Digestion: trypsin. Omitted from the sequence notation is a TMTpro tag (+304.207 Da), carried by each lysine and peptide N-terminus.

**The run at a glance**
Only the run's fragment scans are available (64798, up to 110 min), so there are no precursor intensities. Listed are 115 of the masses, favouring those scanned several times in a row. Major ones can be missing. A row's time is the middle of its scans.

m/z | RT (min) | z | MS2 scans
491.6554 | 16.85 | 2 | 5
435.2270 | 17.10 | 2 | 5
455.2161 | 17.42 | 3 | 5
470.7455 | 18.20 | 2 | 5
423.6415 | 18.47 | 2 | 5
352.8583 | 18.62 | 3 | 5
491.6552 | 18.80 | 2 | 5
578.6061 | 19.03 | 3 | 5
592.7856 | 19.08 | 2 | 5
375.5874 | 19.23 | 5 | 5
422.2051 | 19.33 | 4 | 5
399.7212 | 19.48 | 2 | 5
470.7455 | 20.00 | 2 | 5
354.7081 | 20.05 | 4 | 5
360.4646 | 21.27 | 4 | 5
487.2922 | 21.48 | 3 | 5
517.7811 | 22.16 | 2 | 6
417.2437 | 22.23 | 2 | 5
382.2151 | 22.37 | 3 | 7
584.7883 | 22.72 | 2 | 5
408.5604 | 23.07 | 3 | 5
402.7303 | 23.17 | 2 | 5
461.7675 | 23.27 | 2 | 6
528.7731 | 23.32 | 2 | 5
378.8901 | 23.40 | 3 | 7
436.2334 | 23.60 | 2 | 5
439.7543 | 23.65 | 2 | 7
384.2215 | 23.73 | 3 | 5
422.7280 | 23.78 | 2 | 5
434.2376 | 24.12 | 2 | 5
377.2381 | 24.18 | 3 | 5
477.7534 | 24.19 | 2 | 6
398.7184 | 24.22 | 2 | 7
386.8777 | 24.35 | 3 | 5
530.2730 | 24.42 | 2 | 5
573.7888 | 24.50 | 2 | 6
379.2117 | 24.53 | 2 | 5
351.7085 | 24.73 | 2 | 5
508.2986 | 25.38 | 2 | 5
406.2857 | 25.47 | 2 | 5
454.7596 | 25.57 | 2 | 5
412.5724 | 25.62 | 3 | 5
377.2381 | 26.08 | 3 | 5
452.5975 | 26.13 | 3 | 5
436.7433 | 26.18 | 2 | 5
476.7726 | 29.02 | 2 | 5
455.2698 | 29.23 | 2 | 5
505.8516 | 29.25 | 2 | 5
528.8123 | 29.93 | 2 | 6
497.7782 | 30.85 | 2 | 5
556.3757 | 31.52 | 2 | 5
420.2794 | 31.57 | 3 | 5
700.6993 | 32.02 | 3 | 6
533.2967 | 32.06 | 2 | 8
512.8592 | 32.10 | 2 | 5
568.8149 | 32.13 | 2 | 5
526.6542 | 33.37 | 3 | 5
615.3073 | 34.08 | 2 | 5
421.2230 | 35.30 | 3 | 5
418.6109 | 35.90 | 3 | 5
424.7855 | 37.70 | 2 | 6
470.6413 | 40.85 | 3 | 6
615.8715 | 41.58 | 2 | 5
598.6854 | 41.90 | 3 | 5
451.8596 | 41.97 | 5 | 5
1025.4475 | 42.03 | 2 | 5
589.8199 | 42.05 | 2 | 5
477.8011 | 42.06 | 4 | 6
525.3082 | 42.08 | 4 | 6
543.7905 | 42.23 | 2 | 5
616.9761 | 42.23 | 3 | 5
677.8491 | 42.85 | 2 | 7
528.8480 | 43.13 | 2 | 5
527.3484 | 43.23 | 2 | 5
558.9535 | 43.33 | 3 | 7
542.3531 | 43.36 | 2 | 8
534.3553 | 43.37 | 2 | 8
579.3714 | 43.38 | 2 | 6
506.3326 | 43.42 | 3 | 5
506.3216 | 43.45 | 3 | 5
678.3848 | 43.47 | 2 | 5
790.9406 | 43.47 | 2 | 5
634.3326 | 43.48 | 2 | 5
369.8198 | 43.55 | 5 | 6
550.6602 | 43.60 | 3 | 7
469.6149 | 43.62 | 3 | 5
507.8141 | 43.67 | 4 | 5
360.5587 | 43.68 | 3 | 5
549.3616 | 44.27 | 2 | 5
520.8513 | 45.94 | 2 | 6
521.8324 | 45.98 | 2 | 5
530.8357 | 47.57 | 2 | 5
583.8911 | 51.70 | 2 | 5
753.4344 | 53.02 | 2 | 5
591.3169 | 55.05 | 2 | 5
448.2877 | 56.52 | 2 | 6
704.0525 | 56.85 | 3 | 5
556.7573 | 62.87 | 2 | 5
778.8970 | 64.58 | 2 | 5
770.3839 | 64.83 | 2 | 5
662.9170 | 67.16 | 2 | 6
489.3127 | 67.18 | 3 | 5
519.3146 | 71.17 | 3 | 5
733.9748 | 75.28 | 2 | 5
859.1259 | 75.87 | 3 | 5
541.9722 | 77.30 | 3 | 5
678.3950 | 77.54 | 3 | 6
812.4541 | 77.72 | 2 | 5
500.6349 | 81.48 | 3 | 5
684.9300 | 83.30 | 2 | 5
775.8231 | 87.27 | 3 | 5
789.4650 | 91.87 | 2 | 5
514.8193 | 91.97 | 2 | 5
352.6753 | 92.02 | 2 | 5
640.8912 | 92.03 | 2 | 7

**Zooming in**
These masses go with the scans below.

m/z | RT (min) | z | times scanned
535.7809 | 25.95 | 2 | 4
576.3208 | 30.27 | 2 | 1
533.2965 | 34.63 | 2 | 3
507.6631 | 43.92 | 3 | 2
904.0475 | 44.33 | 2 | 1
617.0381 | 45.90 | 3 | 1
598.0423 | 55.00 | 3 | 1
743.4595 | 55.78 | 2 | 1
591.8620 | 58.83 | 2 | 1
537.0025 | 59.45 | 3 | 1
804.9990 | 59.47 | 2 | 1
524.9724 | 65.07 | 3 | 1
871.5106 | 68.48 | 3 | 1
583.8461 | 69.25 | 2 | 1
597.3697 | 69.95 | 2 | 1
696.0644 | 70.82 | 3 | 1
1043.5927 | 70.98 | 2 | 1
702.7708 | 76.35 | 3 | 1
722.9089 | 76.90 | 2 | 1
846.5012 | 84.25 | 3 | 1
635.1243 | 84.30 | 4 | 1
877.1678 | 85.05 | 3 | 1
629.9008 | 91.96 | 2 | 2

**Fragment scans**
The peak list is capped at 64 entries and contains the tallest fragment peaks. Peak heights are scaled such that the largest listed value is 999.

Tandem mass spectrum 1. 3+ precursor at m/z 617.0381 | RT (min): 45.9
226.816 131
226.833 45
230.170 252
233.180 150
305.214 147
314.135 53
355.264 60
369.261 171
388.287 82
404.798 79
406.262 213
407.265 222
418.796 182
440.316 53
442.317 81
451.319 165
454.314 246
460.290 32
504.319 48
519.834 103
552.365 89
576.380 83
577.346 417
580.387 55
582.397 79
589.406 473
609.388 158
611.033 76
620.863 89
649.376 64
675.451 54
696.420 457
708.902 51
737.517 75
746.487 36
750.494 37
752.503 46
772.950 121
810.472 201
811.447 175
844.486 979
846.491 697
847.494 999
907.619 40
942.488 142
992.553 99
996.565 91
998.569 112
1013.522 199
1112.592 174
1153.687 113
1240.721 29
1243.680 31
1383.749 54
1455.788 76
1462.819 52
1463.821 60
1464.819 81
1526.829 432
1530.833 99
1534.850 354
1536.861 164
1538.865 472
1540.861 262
Assigned peaks: 451.319 -> y1, 552.365 -> y2, 609.388 -> y3, 696.420 -> y4, 811.447 -> y5, 942.488 -> y6, 1013.522 -> y7, 1112.592 -> y8, 737.517 -> b1, 369.261 -> b1²⁺, 418.796 -> b2²⁺, 907.619 -> b3, 454.314 -> b3²⁺, 519.834 -> b4²⁺, 1153.687 -> b5, 577.346 -> b5²⁺, 1240.721 -> b6, 620.863 -> b6²⁺, 649.376 -> b7²⁺, 611.033 -> precursor-H2O³⁺, 305.214 -> tag ion
Suggested sequence: KVAMDSGTK
Conf.: confident, 99%

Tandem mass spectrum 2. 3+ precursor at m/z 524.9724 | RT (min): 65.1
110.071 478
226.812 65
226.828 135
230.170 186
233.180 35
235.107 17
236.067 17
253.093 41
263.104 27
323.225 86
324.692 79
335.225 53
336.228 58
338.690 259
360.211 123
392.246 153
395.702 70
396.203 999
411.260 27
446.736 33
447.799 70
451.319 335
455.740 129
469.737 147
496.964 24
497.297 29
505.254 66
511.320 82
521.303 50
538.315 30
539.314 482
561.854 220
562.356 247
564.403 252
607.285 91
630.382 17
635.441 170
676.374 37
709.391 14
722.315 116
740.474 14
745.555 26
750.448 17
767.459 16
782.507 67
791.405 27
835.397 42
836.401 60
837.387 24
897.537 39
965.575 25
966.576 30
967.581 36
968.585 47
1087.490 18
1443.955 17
Assigned peaks: 451.319 -> y1, 564.403 -> y2, 635.441 -> y3, 782.507 -> y4, 897.537 -> y5, 392.246 -> b1, 539.314 -> b2, 676.374 -> b3, 338.690 -> b3²⁺, 791.405 -> b4, 396.203 -> b4²⁺, 469.737 -> b5²⁺, 505.254 -> b6²⁺, 521.303 -> b2-H2O, 511.320 -> a2, 235.107 -> internal DF-CO, 253.093 -> internal HD, 263.104 -> internal DF, 110.071 -> immonium H
Suggested sequence: SFHDFALK
Conf.: confident, 99%

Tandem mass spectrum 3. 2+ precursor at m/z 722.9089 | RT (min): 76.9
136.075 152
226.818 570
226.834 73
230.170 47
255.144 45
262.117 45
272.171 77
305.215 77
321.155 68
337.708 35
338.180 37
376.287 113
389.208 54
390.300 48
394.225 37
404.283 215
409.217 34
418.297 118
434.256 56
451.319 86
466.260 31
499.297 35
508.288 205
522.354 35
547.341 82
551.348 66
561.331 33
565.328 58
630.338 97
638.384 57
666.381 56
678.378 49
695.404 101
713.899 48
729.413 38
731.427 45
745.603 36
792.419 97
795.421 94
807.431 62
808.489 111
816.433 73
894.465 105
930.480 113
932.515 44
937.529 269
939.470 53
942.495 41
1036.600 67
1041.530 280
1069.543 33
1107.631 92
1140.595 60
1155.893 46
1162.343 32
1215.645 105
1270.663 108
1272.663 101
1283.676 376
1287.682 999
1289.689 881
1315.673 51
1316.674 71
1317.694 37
Assigned peaks: 338.180 -> y2, 409.217 -> y3, 508.288 -> y4, 807.431 -> y7, 894.465 -> y8, 1041.530 -> y9, 404.283 -> b1, 551.348 -> b2, 638.384 -> b3, 695.404 -> b4, 808.489 -> b5, 937.529 -> b6, 1036.600 -> b7, 1107.631 -> b8, 321.155 -> y2-NH3, 376.287 -> a1, 713.899 -> precursor-H2O²⁺, 136.075 -> immonium Y, 305.215 -> tag ion
Suggested sequence: VFSGLEVAYR
Conf.: confident, 99%

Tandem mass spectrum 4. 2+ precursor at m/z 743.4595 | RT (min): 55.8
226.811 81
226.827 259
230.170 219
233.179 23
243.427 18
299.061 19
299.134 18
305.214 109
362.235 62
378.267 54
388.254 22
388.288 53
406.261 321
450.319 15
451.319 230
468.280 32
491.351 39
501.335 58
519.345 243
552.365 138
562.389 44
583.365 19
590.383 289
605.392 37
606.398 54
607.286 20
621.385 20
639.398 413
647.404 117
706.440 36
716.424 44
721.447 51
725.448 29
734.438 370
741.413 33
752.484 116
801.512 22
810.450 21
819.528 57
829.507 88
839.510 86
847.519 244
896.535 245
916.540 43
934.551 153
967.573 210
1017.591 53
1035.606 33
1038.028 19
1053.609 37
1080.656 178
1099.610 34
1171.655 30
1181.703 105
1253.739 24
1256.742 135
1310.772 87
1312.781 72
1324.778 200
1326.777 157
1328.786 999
Assigned peaks: 451.319 -> y1, 552.365 -> y2, 639.398 -> y3, 752.484 -> y4, 839.510 -> y5, 896.535 -> y6, 967.573 -> y7, 1080.656 -> y8, 406.261 -> b1, 519.345 -> b2, 590.383 -> b3, 647.404 -> b4, 734.438 -> b5, 847.519 -> b6, 934.551 -> b7, 1035.606 -> b8, 621.385 -> y3-H2O, 501.335 -> b2-H2O, 716.424 -> b5-H2O, 829.507 -> b6-H2O, 916.540 -> b7-H2O, 1017.591 -> b8-H2O, 378.267 -> a1, 491.351 -> a2, 562.389 -> a3, 706.440 -> a5, 819.528 -> a6, 305.214 -> tag ion
Suggested sequence: TLAGSISTK
Conf.: confident, 99%

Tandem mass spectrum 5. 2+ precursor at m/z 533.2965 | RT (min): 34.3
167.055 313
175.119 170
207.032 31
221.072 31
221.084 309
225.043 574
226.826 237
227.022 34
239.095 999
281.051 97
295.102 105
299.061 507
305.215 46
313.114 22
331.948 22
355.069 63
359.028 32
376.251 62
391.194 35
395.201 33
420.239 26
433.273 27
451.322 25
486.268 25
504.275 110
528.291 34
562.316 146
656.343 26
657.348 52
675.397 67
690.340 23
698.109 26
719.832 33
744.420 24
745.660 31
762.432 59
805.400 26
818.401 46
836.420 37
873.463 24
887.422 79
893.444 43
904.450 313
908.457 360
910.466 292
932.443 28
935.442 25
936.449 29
Assigned peaks: 175.119 -> y1, 391.194 -> y3, 504.275 -> y4, 690.340 -> y6, 376.251 -> b1, 433.273 -> b2, 562.316 -> b3, 675.397 -> b4, 762.432 -> b5, 486.268 -> y4-H2O, 744.420 -> b5-H2O, 873.463 -> b6-H2O, 305.215 -> tag ion
Suggested sequence: AGELSER
Conf.: fairly confident, 90%

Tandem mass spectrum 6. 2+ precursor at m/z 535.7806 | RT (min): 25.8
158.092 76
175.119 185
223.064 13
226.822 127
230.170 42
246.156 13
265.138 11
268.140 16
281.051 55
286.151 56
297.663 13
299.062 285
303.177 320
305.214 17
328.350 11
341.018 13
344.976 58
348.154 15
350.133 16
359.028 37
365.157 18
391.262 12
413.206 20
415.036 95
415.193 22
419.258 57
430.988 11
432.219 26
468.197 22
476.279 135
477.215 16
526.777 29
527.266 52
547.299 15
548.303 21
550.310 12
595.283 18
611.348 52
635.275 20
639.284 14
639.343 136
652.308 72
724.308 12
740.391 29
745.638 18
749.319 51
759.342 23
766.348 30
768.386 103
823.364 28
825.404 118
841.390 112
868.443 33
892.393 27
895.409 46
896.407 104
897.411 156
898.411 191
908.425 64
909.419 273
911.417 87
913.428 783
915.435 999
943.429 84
Assigned peaks: 175.119 -> y1, 246.156 -> y2, 303.177 -> y3, 432.219 -> y4, 595.283 -> y5, 652.308 -> y6, 419.258 -> b1, 476.279 -> b2, 639.343 -> b3, 768.386 -> b4, 825.404 -> b5, 158.092 -> y1-NH3, 286.151 -> y3-NH3, 415.193 -> y4-NH3, 635.275 -> y6-NH3, 391.262 -> a1, 611.348 -> a3, 740.391 -> a4, 526.777 -> precursor-H2O²⁺, 527.266 -> precursor-NH3²⁺, 350.133 -> internal GYE, 305.214 -> tag ion
Suggested sequence: NGYEGAR
Conf.: confident, 99%

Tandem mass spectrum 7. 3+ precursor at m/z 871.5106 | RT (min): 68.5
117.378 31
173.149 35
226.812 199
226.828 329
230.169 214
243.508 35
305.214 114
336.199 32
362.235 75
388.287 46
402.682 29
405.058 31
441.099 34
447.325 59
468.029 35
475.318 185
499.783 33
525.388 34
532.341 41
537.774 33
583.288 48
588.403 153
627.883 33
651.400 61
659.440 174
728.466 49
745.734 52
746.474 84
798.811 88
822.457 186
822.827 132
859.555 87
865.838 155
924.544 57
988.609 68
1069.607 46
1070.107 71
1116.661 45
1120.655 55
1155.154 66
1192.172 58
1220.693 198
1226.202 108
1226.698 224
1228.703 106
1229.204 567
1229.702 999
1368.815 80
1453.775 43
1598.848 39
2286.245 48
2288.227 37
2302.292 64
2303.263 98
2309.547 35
Assigned peaks: 651.400 -> y3, 822.457 -> y5, 627.883 -> y6²⁺, 1368.815 -> y7, 1069.607 -> y14²⁺, 362.235 -> b1, 475.318 -> b2, 588.403 -> b3, 659.440 -> b4, 746.474 -> b5, 859.555 -> b6, 988.609 -> b7, 1116.661 -> b8, 924.544 -> b12²⁺, 728.466 -> b5-H2O, 1226.698 -> b9-H2O, 447.325 -> a2, 865.838 -> precursor-NH3³⁺, 305.214 -> tag ion, 1070.107 -> y14²⁺ iso1
Suggested sequence: GILASIEQQNKGNKAE
Conf.: confident, 99%

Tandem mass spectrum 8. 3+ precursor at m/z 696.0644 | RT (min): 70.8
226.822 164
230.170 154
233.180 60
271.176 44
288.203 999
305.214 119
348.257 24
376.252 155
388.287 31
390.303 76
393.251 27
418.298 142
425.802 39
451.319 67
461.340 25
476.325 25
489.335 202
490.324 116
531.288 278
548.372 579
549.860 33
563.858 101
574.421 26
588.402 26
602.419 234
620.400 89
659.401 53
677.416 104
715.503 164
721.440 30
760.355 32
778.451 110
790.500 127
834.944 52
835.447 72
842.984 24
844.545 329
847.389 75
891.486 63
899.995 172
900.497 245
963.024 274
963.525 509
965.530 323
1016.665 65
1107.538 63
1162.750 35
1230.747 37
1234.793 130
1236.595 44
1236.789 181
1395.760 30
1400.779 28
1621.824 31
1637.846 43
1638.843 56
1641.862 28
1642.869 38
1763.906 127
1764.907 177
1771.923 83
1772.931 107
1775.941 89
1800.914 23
Assigned peaks: 288.203 -> y2, 531.288 -> y4, 760.355 -> y6, 847.389 -> y7, 1107.538 -> y9, 1236.595 -> y10, 834.944 -> y11²⁺, 418.298 -> b1, 425.802 -> b2²⁺, 490.324 -> b3²⁺, 563.858 -> b4²⁺, 620.400 -> b5²⁺, 778.451 -> b8²⁺, 899.995 -> b10²⁺, 271.176 -> y2-NH3, 891.486 -> b10-NH3²⁺, 390.303 -> a1, 305.214 -> tag ion, 835.447 -> y11²⁺ iso1, 900.497 -> b10²⁺ iso1
Suggested sequence: IKEFLSNDQDIR
Conf.: confident, 99%
Probably mixed in: ALILEPK (2+, m/z 696.46): 451.319 -> y1, 489.335 -> b2, 548.372 -> y2, 602.419 -> b3, 677.416 -> y3, 715.503 -> b4, 790.500 -> y4, 844.545 -> b5, 1016.665 -> y6

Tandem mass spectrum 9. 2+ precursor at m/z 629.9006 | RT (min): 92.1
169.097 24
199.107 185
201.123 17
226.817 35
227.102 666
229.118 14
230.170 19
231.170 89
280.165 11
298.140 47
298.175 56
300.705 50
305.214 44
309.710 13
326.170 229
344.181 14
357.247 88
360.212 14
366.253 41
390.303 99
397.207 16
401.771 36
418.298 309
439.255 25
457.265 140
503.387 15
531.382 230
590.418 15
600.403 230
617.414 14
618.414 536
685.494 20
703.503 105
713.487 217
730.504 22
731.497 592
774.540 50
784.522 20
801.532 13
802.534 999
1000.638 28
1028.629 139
Assigned peaks: 231.170 -> y2, 360.212 -> y3, 457.265 -> y4, 418.298 -> b1, 531.382 -> b2, 618.414 -> b3, 731.497 -> b4, 802.534 -> b5, 1028.629 -> b7, 439.255 -> y4-H2O, 600.403 -> b3-H2O, 713.487 -> b4-H2O, 784.522 -> b5-H2O, 390.303 -> a1, 503.387 -> a2, 590.418 -> a3, 703.503 -> a4, 774.540 -> a5, 1000.638 -> a7, 169.097 -> internal AP, 199.107 -> internal PE-CO, 201.123 -> internal IS, 227.102 -> internal PE, 229.118 -> internal EV, 298.140 -> internal APE, 326.170 -> internal PEV, 397.207 -> internal APEV, 305.214 -> tag ion
Suggested sequence: IISLAPEVL
Conf.: confident, 99%

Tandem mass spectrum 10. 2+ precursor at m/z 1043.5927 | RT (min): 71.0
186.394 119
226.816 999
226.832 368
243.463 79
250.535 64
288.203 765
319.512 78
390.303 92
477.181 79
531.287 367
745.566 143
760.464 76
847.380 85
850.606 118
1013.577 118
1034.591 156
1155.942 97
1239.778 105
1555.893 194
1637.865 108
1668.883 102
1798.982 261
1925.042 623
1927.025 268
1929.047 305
The same neutral mass as scan 8, in a different charge state and at about the same time. Shared peaks include scan 8's y2, y4 and y7.
Assigned peaks: 288.203 -> y2, 531.287 -> y4, 847.380 -> y7, 1668.883 -> y11, 850.606 -> b2, 1239.778 -> b5, 1555.893 -> b8, 1798.982 -> b10, 390.303 -> a1, 1034.591 -> precursor-H2O²⁺
Suggested sequence: IKEFLSNDQDIR
Conf.: fairly confident, 90%

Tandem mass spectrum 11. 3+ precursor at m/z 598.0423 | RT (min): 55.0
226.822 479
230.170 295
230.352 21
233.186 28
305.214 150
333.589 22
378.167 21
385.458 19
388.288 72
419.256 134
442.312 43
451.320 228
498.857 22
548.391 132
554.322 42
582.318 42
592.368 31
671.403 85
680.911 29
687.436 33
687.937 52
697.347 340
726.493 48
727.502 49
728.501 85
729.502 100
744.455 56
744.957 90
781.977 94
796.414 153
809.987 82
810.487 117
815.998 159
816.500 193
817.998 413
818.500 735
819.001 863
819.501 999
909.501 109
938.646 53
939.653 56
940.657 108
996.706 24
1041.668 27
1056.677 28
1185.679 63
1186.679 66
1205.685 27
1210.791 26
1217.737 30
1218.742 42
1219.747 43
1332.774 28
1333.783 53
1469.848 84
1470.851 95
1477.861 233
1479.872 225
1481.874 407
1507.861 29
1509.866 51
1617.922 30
Assigned peaks: 451.320 -> y1, 442.312 -> y2²⁺, 996.706 -> y3, 498.857 -> y3²⁺, 548.391 -> y4²⁺, 1210.791 -> y5, 687.436 -> y6²⁺, 419.256 -> b1, 582.318 -> b2, 697.347 -> b3, 796.414 -> b4, 909.501 -> b5, 671.403 -> b6²⁺, 554.322 -> a2, 592.368 -> precursor-NH3³⁺, 305.214 -> tag ion, 687.937 -> y6²⁺ iso1
Suggested sequence: NYDVIKK
Conf.: confident, 99%

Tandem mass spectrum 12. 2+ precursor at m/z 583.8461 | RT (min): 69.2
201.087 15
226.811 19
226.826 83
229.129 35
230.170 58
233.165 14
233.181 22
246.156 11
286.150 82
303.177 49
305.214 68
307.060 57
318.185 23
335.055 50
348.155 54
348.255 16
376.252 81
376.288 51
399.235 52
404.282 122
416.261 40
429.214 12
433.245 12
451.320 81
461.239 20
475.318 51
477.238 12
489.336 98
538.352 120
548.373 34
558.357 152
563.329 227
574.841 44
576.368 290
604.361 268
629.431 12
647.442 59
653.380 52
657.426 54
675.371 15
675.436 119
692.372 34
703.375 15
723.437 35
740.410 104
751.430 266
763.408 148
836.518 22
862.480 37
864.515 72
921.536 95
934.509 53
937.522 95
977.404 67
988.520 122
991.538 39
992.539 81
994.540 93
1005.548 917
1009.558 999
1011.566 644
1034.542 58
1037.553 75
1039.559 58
Assigned peaks: 246.156 -> y2, 303.177 -> y3, 416.261 -> y4, 563.329 -> y5, 692.372 -> y6, 763.408 -> y7, 404.282 -> b1, 475.318 -> b2, 604.361 -> b3, 751.430 -> b4, 864.515 -> b5, 921.536 -> b6, 229.129 -> y2-NH3, 286.150 -> y3-NH3, 399.235 -> y4-NH3, 376.288 -> a1, 576.368 -> a3, 723.437 -> a4, 836.518 -> a5, 574.841 -> precursor-H2O²⁺, 348.155 -> internal AEF, 461.239 -> internal AEFL, 305.214 -> tag ion
Suggested sequence: VAEFLGAR
Conf.: confident, 99%

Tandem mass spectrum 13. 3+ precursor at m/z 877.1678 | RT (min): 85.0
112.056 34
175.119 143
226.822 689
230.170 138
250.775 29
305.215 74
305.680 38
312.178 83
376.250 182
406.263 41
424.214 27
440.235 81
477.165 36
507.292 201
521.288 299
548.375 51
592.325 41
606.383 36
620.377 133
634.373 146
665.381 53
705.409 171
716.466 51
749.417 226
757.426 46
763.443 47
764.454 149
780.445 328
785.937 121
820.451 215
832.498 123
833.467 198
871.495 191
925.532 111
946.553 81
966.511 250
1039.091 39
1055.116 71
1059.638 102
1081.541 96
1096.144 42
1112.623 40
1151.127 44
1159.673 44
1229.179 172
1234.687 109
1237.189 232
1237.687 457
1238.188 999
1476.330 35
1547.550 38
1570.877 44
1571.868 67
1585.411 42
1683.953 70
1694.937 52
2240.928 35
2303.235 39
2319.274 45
Assigned peaks: 175.119 -> y1, 312.178 -> y2, 440.235 -> y3, 780.445 -> y6, 966.511 -> y8, 1081.541 -> y9, 757.426 -> y10²⁺, 1570.877 -> y11, 785.937 -> y11²⁺, 1683.953 -> y12, 1055.116 -> y16²⁺, 1112.623 -> y17²⁺, 406.263 -> b1, 521.288 -> b2, 634.373 -> b3, 705.409 -> b4, 833.467 -> b5, 946.553 -> b6, 1059.638 -> b7, 832.498 -> b10²⁺, 925.532 -> b12²⁺, 1039.091 -> b14²⁺, 1159.673 -> b16²⁺, 606.383 -> a3, 871.495 -> precursor-NH3³⁺, 305.215 -> tag ion, 1571.868 -> y11 iso1
Suggested sequence: TDIAQLLGKDADNLLQHR
Conf.: confident, 99%

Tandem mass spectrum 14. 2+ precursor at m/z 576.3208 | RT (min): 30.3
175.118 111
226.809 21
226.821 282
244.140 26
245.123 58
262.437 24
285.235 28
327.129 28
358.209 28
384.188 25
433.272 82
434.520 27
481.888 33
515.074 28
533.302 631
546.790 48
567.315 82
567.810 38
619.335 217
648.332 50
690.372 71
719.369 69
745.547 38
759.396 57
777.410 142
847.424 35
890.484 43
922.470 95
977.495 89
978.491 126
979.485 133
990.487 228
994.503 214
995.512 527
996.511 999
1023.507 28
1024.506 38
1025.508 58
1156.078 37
Assigned peaks: 175.118 -> y1, 533.302 -> y5, 648.332 -> y6, 719.369 -> y7, 433.272 -> b1, 619.335 -> b3, 690.372 -> b4, 777.410 -> b5, 890.484 -> b6, 244.140 -> y2-H2O, 245.123 -> y2-NH3, 358.209 -> y3-NH3, 759.396 -> b5-H2O, 567.315 -> precursor-H2O²⁺, 567.810 -> precursor-NH3²⁺
Suggested sequence: QADASISR
Conf.: confident, 99%

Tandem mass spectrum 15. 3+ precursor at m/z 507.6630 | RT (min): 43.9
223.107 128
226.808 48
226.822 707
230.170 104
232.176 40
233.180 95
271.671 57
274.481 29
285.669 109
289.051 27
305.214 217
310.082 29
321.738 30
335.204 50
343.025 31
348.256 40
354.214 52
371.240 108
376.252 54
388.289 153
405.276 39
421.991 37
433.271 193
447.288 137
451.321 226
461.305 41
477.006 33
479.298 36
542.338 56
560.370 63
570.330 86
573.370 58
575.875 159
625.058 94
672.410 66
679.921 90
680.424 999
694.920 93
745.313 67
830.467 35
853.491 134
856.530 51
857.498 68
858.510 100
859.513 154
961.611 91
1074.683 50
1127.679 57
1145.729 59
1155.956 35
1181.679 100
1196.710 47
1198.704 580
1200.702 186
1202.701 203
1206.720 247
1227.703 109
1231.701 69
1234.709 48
Assigned peaks: 371.240 -> y3, 961.611 -> y6, 1074.683 -> y7, 1145.729 -> y8, 573.370 -> y8²⁺, 376.252 -> b1, 447.288 -> b2, 560.370 -> b3, 575.875 -> b6²⁺, 354.214 -> y3-NH3, 348.256 -> a1, 305.214 -> tag ion
Suggested sequence: AAISAKPVR
Conf.: fairly confident, 90%

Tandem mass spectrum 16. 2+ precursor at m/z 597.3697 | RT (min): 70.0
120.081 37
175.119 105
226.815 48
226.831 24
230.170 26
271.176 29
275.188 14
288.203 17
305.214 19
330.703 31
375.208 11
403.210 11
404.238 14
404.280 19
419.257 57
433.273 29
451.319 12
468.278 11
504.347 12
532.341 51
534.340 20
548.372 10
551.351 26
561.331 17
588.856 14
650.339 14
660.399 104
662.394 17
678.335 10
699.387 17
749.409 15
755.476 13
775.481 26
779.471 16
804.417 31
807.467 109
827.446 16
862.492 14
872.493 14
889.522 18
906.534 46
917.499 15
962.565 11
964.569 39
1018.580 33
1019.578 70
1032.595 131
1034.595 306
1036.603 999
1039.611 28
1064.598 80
Assigned peaks: 175.119 -> y1, 288.203 -> y2, 534.340 -> y4, 662.394 -> y5, 775.481 -> y6, 419.257 -> b1, 532.341 -> b2, 660.399 -> b3, 807.467 -> b4, 906.534 -> b5, 271.176 -> y2-NH3, 504.347 -> a2, 779.471 -> a4, 588.856 -> precursor-NH3²⁺, 120.081 -> immonium F, 305.214 -> tag ion
Suggested sequence: NIQFVLR
Conf.: confident, 99%

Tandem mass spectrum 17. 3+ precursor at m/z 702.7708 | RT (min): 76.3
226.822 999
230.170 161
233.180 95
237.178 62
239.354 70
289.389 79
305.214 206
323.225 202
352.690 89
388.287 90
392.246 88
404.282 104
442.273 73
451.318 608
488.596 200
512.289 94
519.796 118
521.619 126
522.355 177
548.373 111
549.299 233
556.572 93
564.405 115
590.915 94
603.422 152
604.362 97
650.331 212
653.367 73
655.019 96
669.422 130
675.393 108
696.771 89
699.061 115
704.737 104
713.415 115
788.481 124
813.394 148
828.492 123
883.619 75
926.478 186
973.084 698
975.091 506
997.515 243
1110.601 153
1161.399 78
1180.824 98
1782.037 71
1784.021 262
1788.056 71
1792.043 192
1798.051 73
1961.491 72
Assigned peaks: 451.318 -> y1, 883.619 -> y2, 1180.824 -> y5, 590.915 -> y5²⁺, 392.246 -> b1, 650.331 -> b3, 813.394 -> b4, 926.478 -> b5, 997.515 -> b6, 1110.601 -> b7, 828.492 -> b9²⁺, 696.771 -> precursor-H2O³⁺, 305.214 -> tag ion
Suggested sequence: SEEYLAILKK
Conf.: confident, 99%

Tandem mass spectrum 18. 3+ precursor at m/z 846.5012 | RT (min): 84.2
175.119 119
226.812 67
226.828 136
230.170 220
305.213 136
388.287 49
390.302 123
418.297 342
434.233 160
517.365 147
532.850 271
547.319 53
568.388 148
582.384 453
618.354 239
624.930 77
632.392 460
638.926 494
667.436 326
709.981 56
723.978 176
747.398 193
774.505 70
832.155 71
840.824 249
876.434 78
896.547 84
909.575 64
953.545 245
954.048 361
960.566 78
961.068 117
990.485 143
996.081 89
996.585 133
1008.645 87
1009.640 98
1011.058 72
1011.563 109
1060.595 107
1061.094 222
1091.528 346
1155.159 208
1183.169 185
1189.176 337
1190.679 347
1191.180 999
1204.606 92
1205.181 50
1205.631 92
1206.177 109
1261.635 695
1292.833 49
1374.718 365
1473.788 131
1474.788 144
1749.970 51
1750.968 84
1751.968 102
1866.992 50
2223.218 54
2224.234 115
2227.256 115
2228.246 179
Assigned peaks: 175.119 -> y1, 434.233 -> y4, 547.319 -> y5, 618.354 -> y6, 747.398 -> y7, 876.434 -> y8, 990.485 -> y9, 1091.528 -> y10, 1204.606 -> y11, 1261.635 -> y12, 1374.718 -> y13, 1473.788 -> y14, 953.545 -> y15²⁺, 1011.058 -> y16²⁺, 1060.595 -> y17²⁺, 418.297 -> b1, 517.365 -> b2, 632.392 -> b3, 532.850 -> b4²⁺, 582.384 -> b5²⁺, 638.926 -> b6²⁺, 667.436 -> b7²⁺, 723.978 -> b8²⁺, 774.505 -> b9²⁺, 960.566 -> b12²⁺, 996.081 -> b13²⁺, 390.302 -> a1, 840.824 -> precursor-NH3³⁺, 305.213 -> tag ion, 954.048 -> y15²⁺ iso1, 961.068 -> b12²⁺ iso1, 996.585 -> b13²⁺ iso1, 1011.563 -> y16²⁺ iso1, 1061.094 -> y17²⁺ iso1, 1474.788 -> y14 iso1
Suggested sequence: LVDKVIGITNEEAISTAR
Conf.: confident, 99%

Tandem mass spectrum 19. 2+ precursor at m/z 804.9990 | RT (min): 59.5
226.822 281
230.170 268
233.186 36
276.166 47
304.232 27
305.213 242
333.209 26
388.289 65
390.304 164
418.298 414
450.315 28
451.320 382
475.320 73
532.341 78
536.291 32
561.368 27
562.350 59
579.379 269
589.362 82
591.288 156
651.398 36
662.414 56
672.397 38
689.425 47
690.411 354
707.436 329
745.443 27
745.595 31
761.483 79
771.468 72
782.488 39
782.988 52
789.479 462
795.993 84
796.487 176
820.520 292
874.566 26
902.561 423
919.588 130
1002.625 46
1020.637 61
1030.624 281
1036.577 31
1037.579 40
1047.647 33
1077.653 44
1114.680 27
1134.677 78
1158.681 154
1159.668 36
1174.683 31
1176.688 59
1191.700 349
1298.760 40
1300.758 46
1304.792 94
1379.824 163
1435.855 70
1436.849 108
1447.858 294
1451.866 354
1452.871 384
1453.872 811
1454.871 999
Assigned peaks: 451.320 -> y1, 579.379 -> y2, 707.436 -> y3, 820.520 -> y4, 919.588 -> y5, 1020.637 -> y6, 1077.653 -> y7, 1134.677 -> y8, 1191.700 -> y9, 418.298 -> b1, 475.320 -> b2, 532.341 -> b3, 589.362 -> b4, 690.411 -> b5, 789.479 -> b6, 902.561 -> b7, 1030.624 -> b8, 1158.681 -> b9, 561.368 -> y2-H2O, 562.350 -> y2-NH3, 689.425 -> y3-H2O, 1002.625 -> y6-H2O, 1174.683 -> y9-NH3, 672.397 -> b5-H2O, 771.468 -> b6-H2O, 390.304 -> a1, 662.414 -> a5, 761.483 -> a6, 874.566 -> a7, 795.993 -> precursor-H2O²⁺, 796.487 -> precursor-NH3²⁺, 305.213 -> tag ion
Suggested sequence: LGGGTVLQQK
Conf.: confident, 99%

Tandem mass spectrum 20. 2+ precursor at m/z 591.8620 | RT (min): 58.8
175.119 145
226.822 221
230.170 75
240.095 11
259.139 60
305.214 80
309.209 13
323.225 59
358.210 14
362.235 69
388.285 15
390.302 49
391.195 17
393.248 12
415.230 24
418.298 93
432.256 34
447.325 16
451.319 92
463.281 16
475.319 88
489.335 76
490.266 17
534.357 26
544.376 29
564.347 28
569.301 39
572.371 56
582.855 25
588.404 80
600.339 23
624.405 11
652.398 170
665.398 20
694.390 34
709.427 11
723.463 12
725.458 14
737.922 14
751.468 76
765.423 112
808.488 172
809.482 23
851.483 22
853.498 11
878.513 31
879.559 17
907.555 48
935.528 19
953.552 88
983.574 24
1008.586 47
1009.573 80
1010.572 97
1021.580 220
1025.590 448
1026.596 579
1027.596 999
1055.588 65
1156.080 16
Assigned peaks: 175.119 -> y1, 432.256 -> y4, 694.390 -> y6, 765.423 -> y7, 418.298 -> b1, 489.335 -> b2, 652.398 -> b3, 751.468 -> b4, 808.488 -> b5, 907.555 -> b6, 259.139 -> y2-NH3, 358.210 -> y3-NH3, 415.230 -> y4-NH3, 390.302 -> a1, 624.405 -> a3, 879.559 -> a6, 582.855 -> precursor-H2O²⁺, 391.195 -> internal AYVG, 305.214 -> tag ion
Suggested sequence: LAYVGVTR
Conf.: confident, 99%

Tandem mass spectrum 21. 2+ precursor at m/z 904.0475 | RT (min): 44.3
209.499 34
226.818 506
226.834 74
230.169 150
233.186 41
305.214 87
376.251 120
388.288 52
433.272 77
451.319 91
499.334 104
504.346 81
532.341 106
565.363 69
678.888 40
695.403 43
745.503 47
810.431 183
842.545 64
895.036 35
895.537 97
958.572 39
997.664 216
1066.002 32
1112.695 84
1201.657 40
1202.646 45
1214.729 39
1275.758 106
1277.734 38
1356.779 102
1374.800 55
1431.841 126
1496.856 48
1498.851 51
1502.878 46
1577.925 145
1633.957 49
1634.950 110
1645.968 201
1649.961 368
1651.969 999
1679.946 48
Assigned peaks: 451.319 -> y1, 565.363 -> y2, 997.664 -> y3, 1112.695 -> y4, 1275.758 -> y5, 1431.841 -> y7, 376.251 -> b1, 433.272 -> b2, 532.341 -> b3, 695.403 -> b4, 810.431 -> b5, 1356.779 -> b7, 678.888 -> b7²⁺, 504.346 -> a3, 895.036 -> precursor-H2O²⁺, 895.537 -> precursor-NH3²⁺, 305.214 -> tag ion
Suggested sequence: AGVYDKNK
Conf.: confident, 99%

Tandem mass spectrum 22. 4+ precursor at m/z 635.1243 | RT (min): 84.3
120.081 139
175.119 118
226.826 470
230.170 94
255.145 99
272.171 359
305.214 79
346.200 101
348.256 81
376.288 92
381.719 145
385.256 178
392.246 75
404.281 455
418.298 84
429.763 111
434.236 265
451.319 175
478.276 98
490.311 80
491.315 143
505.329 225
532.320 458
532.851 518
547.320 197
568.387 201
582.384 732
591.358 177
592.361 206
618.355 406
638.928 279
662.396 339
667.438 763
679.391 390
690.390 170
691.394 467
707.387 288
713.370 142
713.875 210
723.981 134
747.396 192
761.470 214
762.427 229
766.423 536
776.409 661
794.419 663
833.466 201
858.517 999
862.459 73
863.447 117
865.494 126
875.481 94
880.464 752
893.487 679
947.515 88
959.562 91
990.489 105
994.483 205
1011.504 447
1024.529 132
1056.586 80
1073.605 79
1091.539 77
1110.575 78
Same neutral mass as scan 18, at another charge and at about the same time. Shared peaks include scan 18's b8²⁺, y1, y4, y5, y6, y7, y9 and y10.
Assigned peaks: 175.119 -> y1, 434.236 -> y4, 547.320 -> y5, 618.355 -> y6, 747.396 -> y7, 990.489 -> y9, 1091.539 -> y10, 418.298 -> b1, 532.851 -> b4²⁺, 582.384 -> b5²⁺, 638.928 -> b6²⁺, 667.438 -> b7²⁺, 723.981 -> b8²⁺, 305.214 -> tag ion
Suggested sequence: LVDKVIGITNEEAISTAR
Conf.: confident, 99%
Probably mixed in: SVAEAANTPVALVFGR (3+, m/z 636.03): 478.276 -> y4, 491.315 -> b2, 591.358 -> y5, 662.396 -> y6, 691.394 -> b4, 761.470 -> y7, 762.427 -> b5, 833.466 -> b6, 858.517 -> y8, 947.515 -> b7, 959.562 -> y9, 1073.605 -> y10

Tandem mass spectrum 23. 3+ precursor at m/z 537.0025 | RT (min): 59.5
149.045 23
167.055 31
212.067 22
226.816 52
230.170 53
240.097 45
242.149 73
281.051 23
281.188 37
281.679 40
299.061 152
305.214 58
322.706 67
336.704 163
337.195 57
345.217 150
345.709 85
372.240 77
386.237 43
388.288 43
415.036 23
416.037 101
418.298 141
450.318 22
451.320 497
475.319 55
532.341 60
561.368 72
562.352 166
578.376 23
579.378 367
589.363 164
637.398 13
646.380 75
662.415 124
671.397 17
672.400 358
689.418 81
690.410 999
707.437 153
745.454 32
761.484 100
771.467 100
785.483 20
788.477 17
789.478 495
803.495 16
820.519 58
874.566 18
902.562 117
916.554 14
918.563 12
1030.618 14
Same neutral mass as scan 19, at another charge and at about the same time. Recurring here: that scan's b5, b6, b7, b8, y1, y2, y3 and y4.
Assigned peaks: 451.320 -> y1, 579.378 -> y2, 707.437 -> y3, 820.519 -> y4, 418.298 -> b1, 475.319 -> b2, 532.341 -> b3, 589.363 -> b4, 690.410 -> b5, 789.478 -> b6, 902.562 -> b7, 1030.618 -> b8, 561.368 -> y2-H2O, 562.352 -> y2-NH3, 281.679 -> y2-NH3²⁺, 345.709 -> y3-NH3²⁺, 803.495 -> y4-NH3, 672.400 -> b5-H2O, 771.467 -> b6-H2O, 662.415 -> a5, 761.484 -> a6, 874.566 -> a7, 242.149 -> internal LQ, 305.214 -> tag ion
Suggested sequence: LGGGTVLQQK
Conf.: confident, 99%

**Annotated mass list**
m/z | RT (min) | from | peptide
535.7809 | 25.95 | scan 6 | NGYEGAR
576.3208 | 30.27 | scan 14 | QADASISR
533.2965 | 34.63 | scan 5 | AGELSER
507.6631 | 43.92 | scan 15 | AAISAKPVR
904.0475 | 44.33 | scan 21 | AGVYDKNK
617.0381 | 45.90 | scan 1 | KVAMDSGTK
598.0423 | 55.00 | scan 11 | NYDVIKK
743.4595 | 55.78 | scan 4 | TLAGSISTK
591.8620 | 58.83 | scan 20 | LAYVGVTR
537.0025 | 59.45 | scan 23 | LGGGTVLQQK
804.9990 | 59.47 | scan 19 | LGGGTVLQQK
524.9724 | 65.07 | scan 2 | SFHDFALK
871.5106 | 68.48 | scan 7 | GILASIEQQNKGNKAE
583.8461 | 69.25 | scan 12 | VAEFLGAR
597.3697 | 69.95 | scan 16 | NIQFVLR
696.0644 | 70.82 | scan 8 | IKEFLSNDQDIR
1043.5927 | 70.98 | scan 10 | IKEFLSNDQDIR
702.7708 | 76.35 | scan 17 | SEEYLAILKK
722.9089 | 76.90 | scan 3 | VFSGLEVAYR
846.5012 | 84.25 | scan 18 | LVDKVIGITNEEAISTAR
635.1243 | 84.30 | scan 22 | LVDKVIGITNEEAISTAR
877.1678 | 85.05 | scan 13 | TDIAQLLGKDADNLLQHR
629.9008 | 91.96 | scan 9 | IISLAPEVL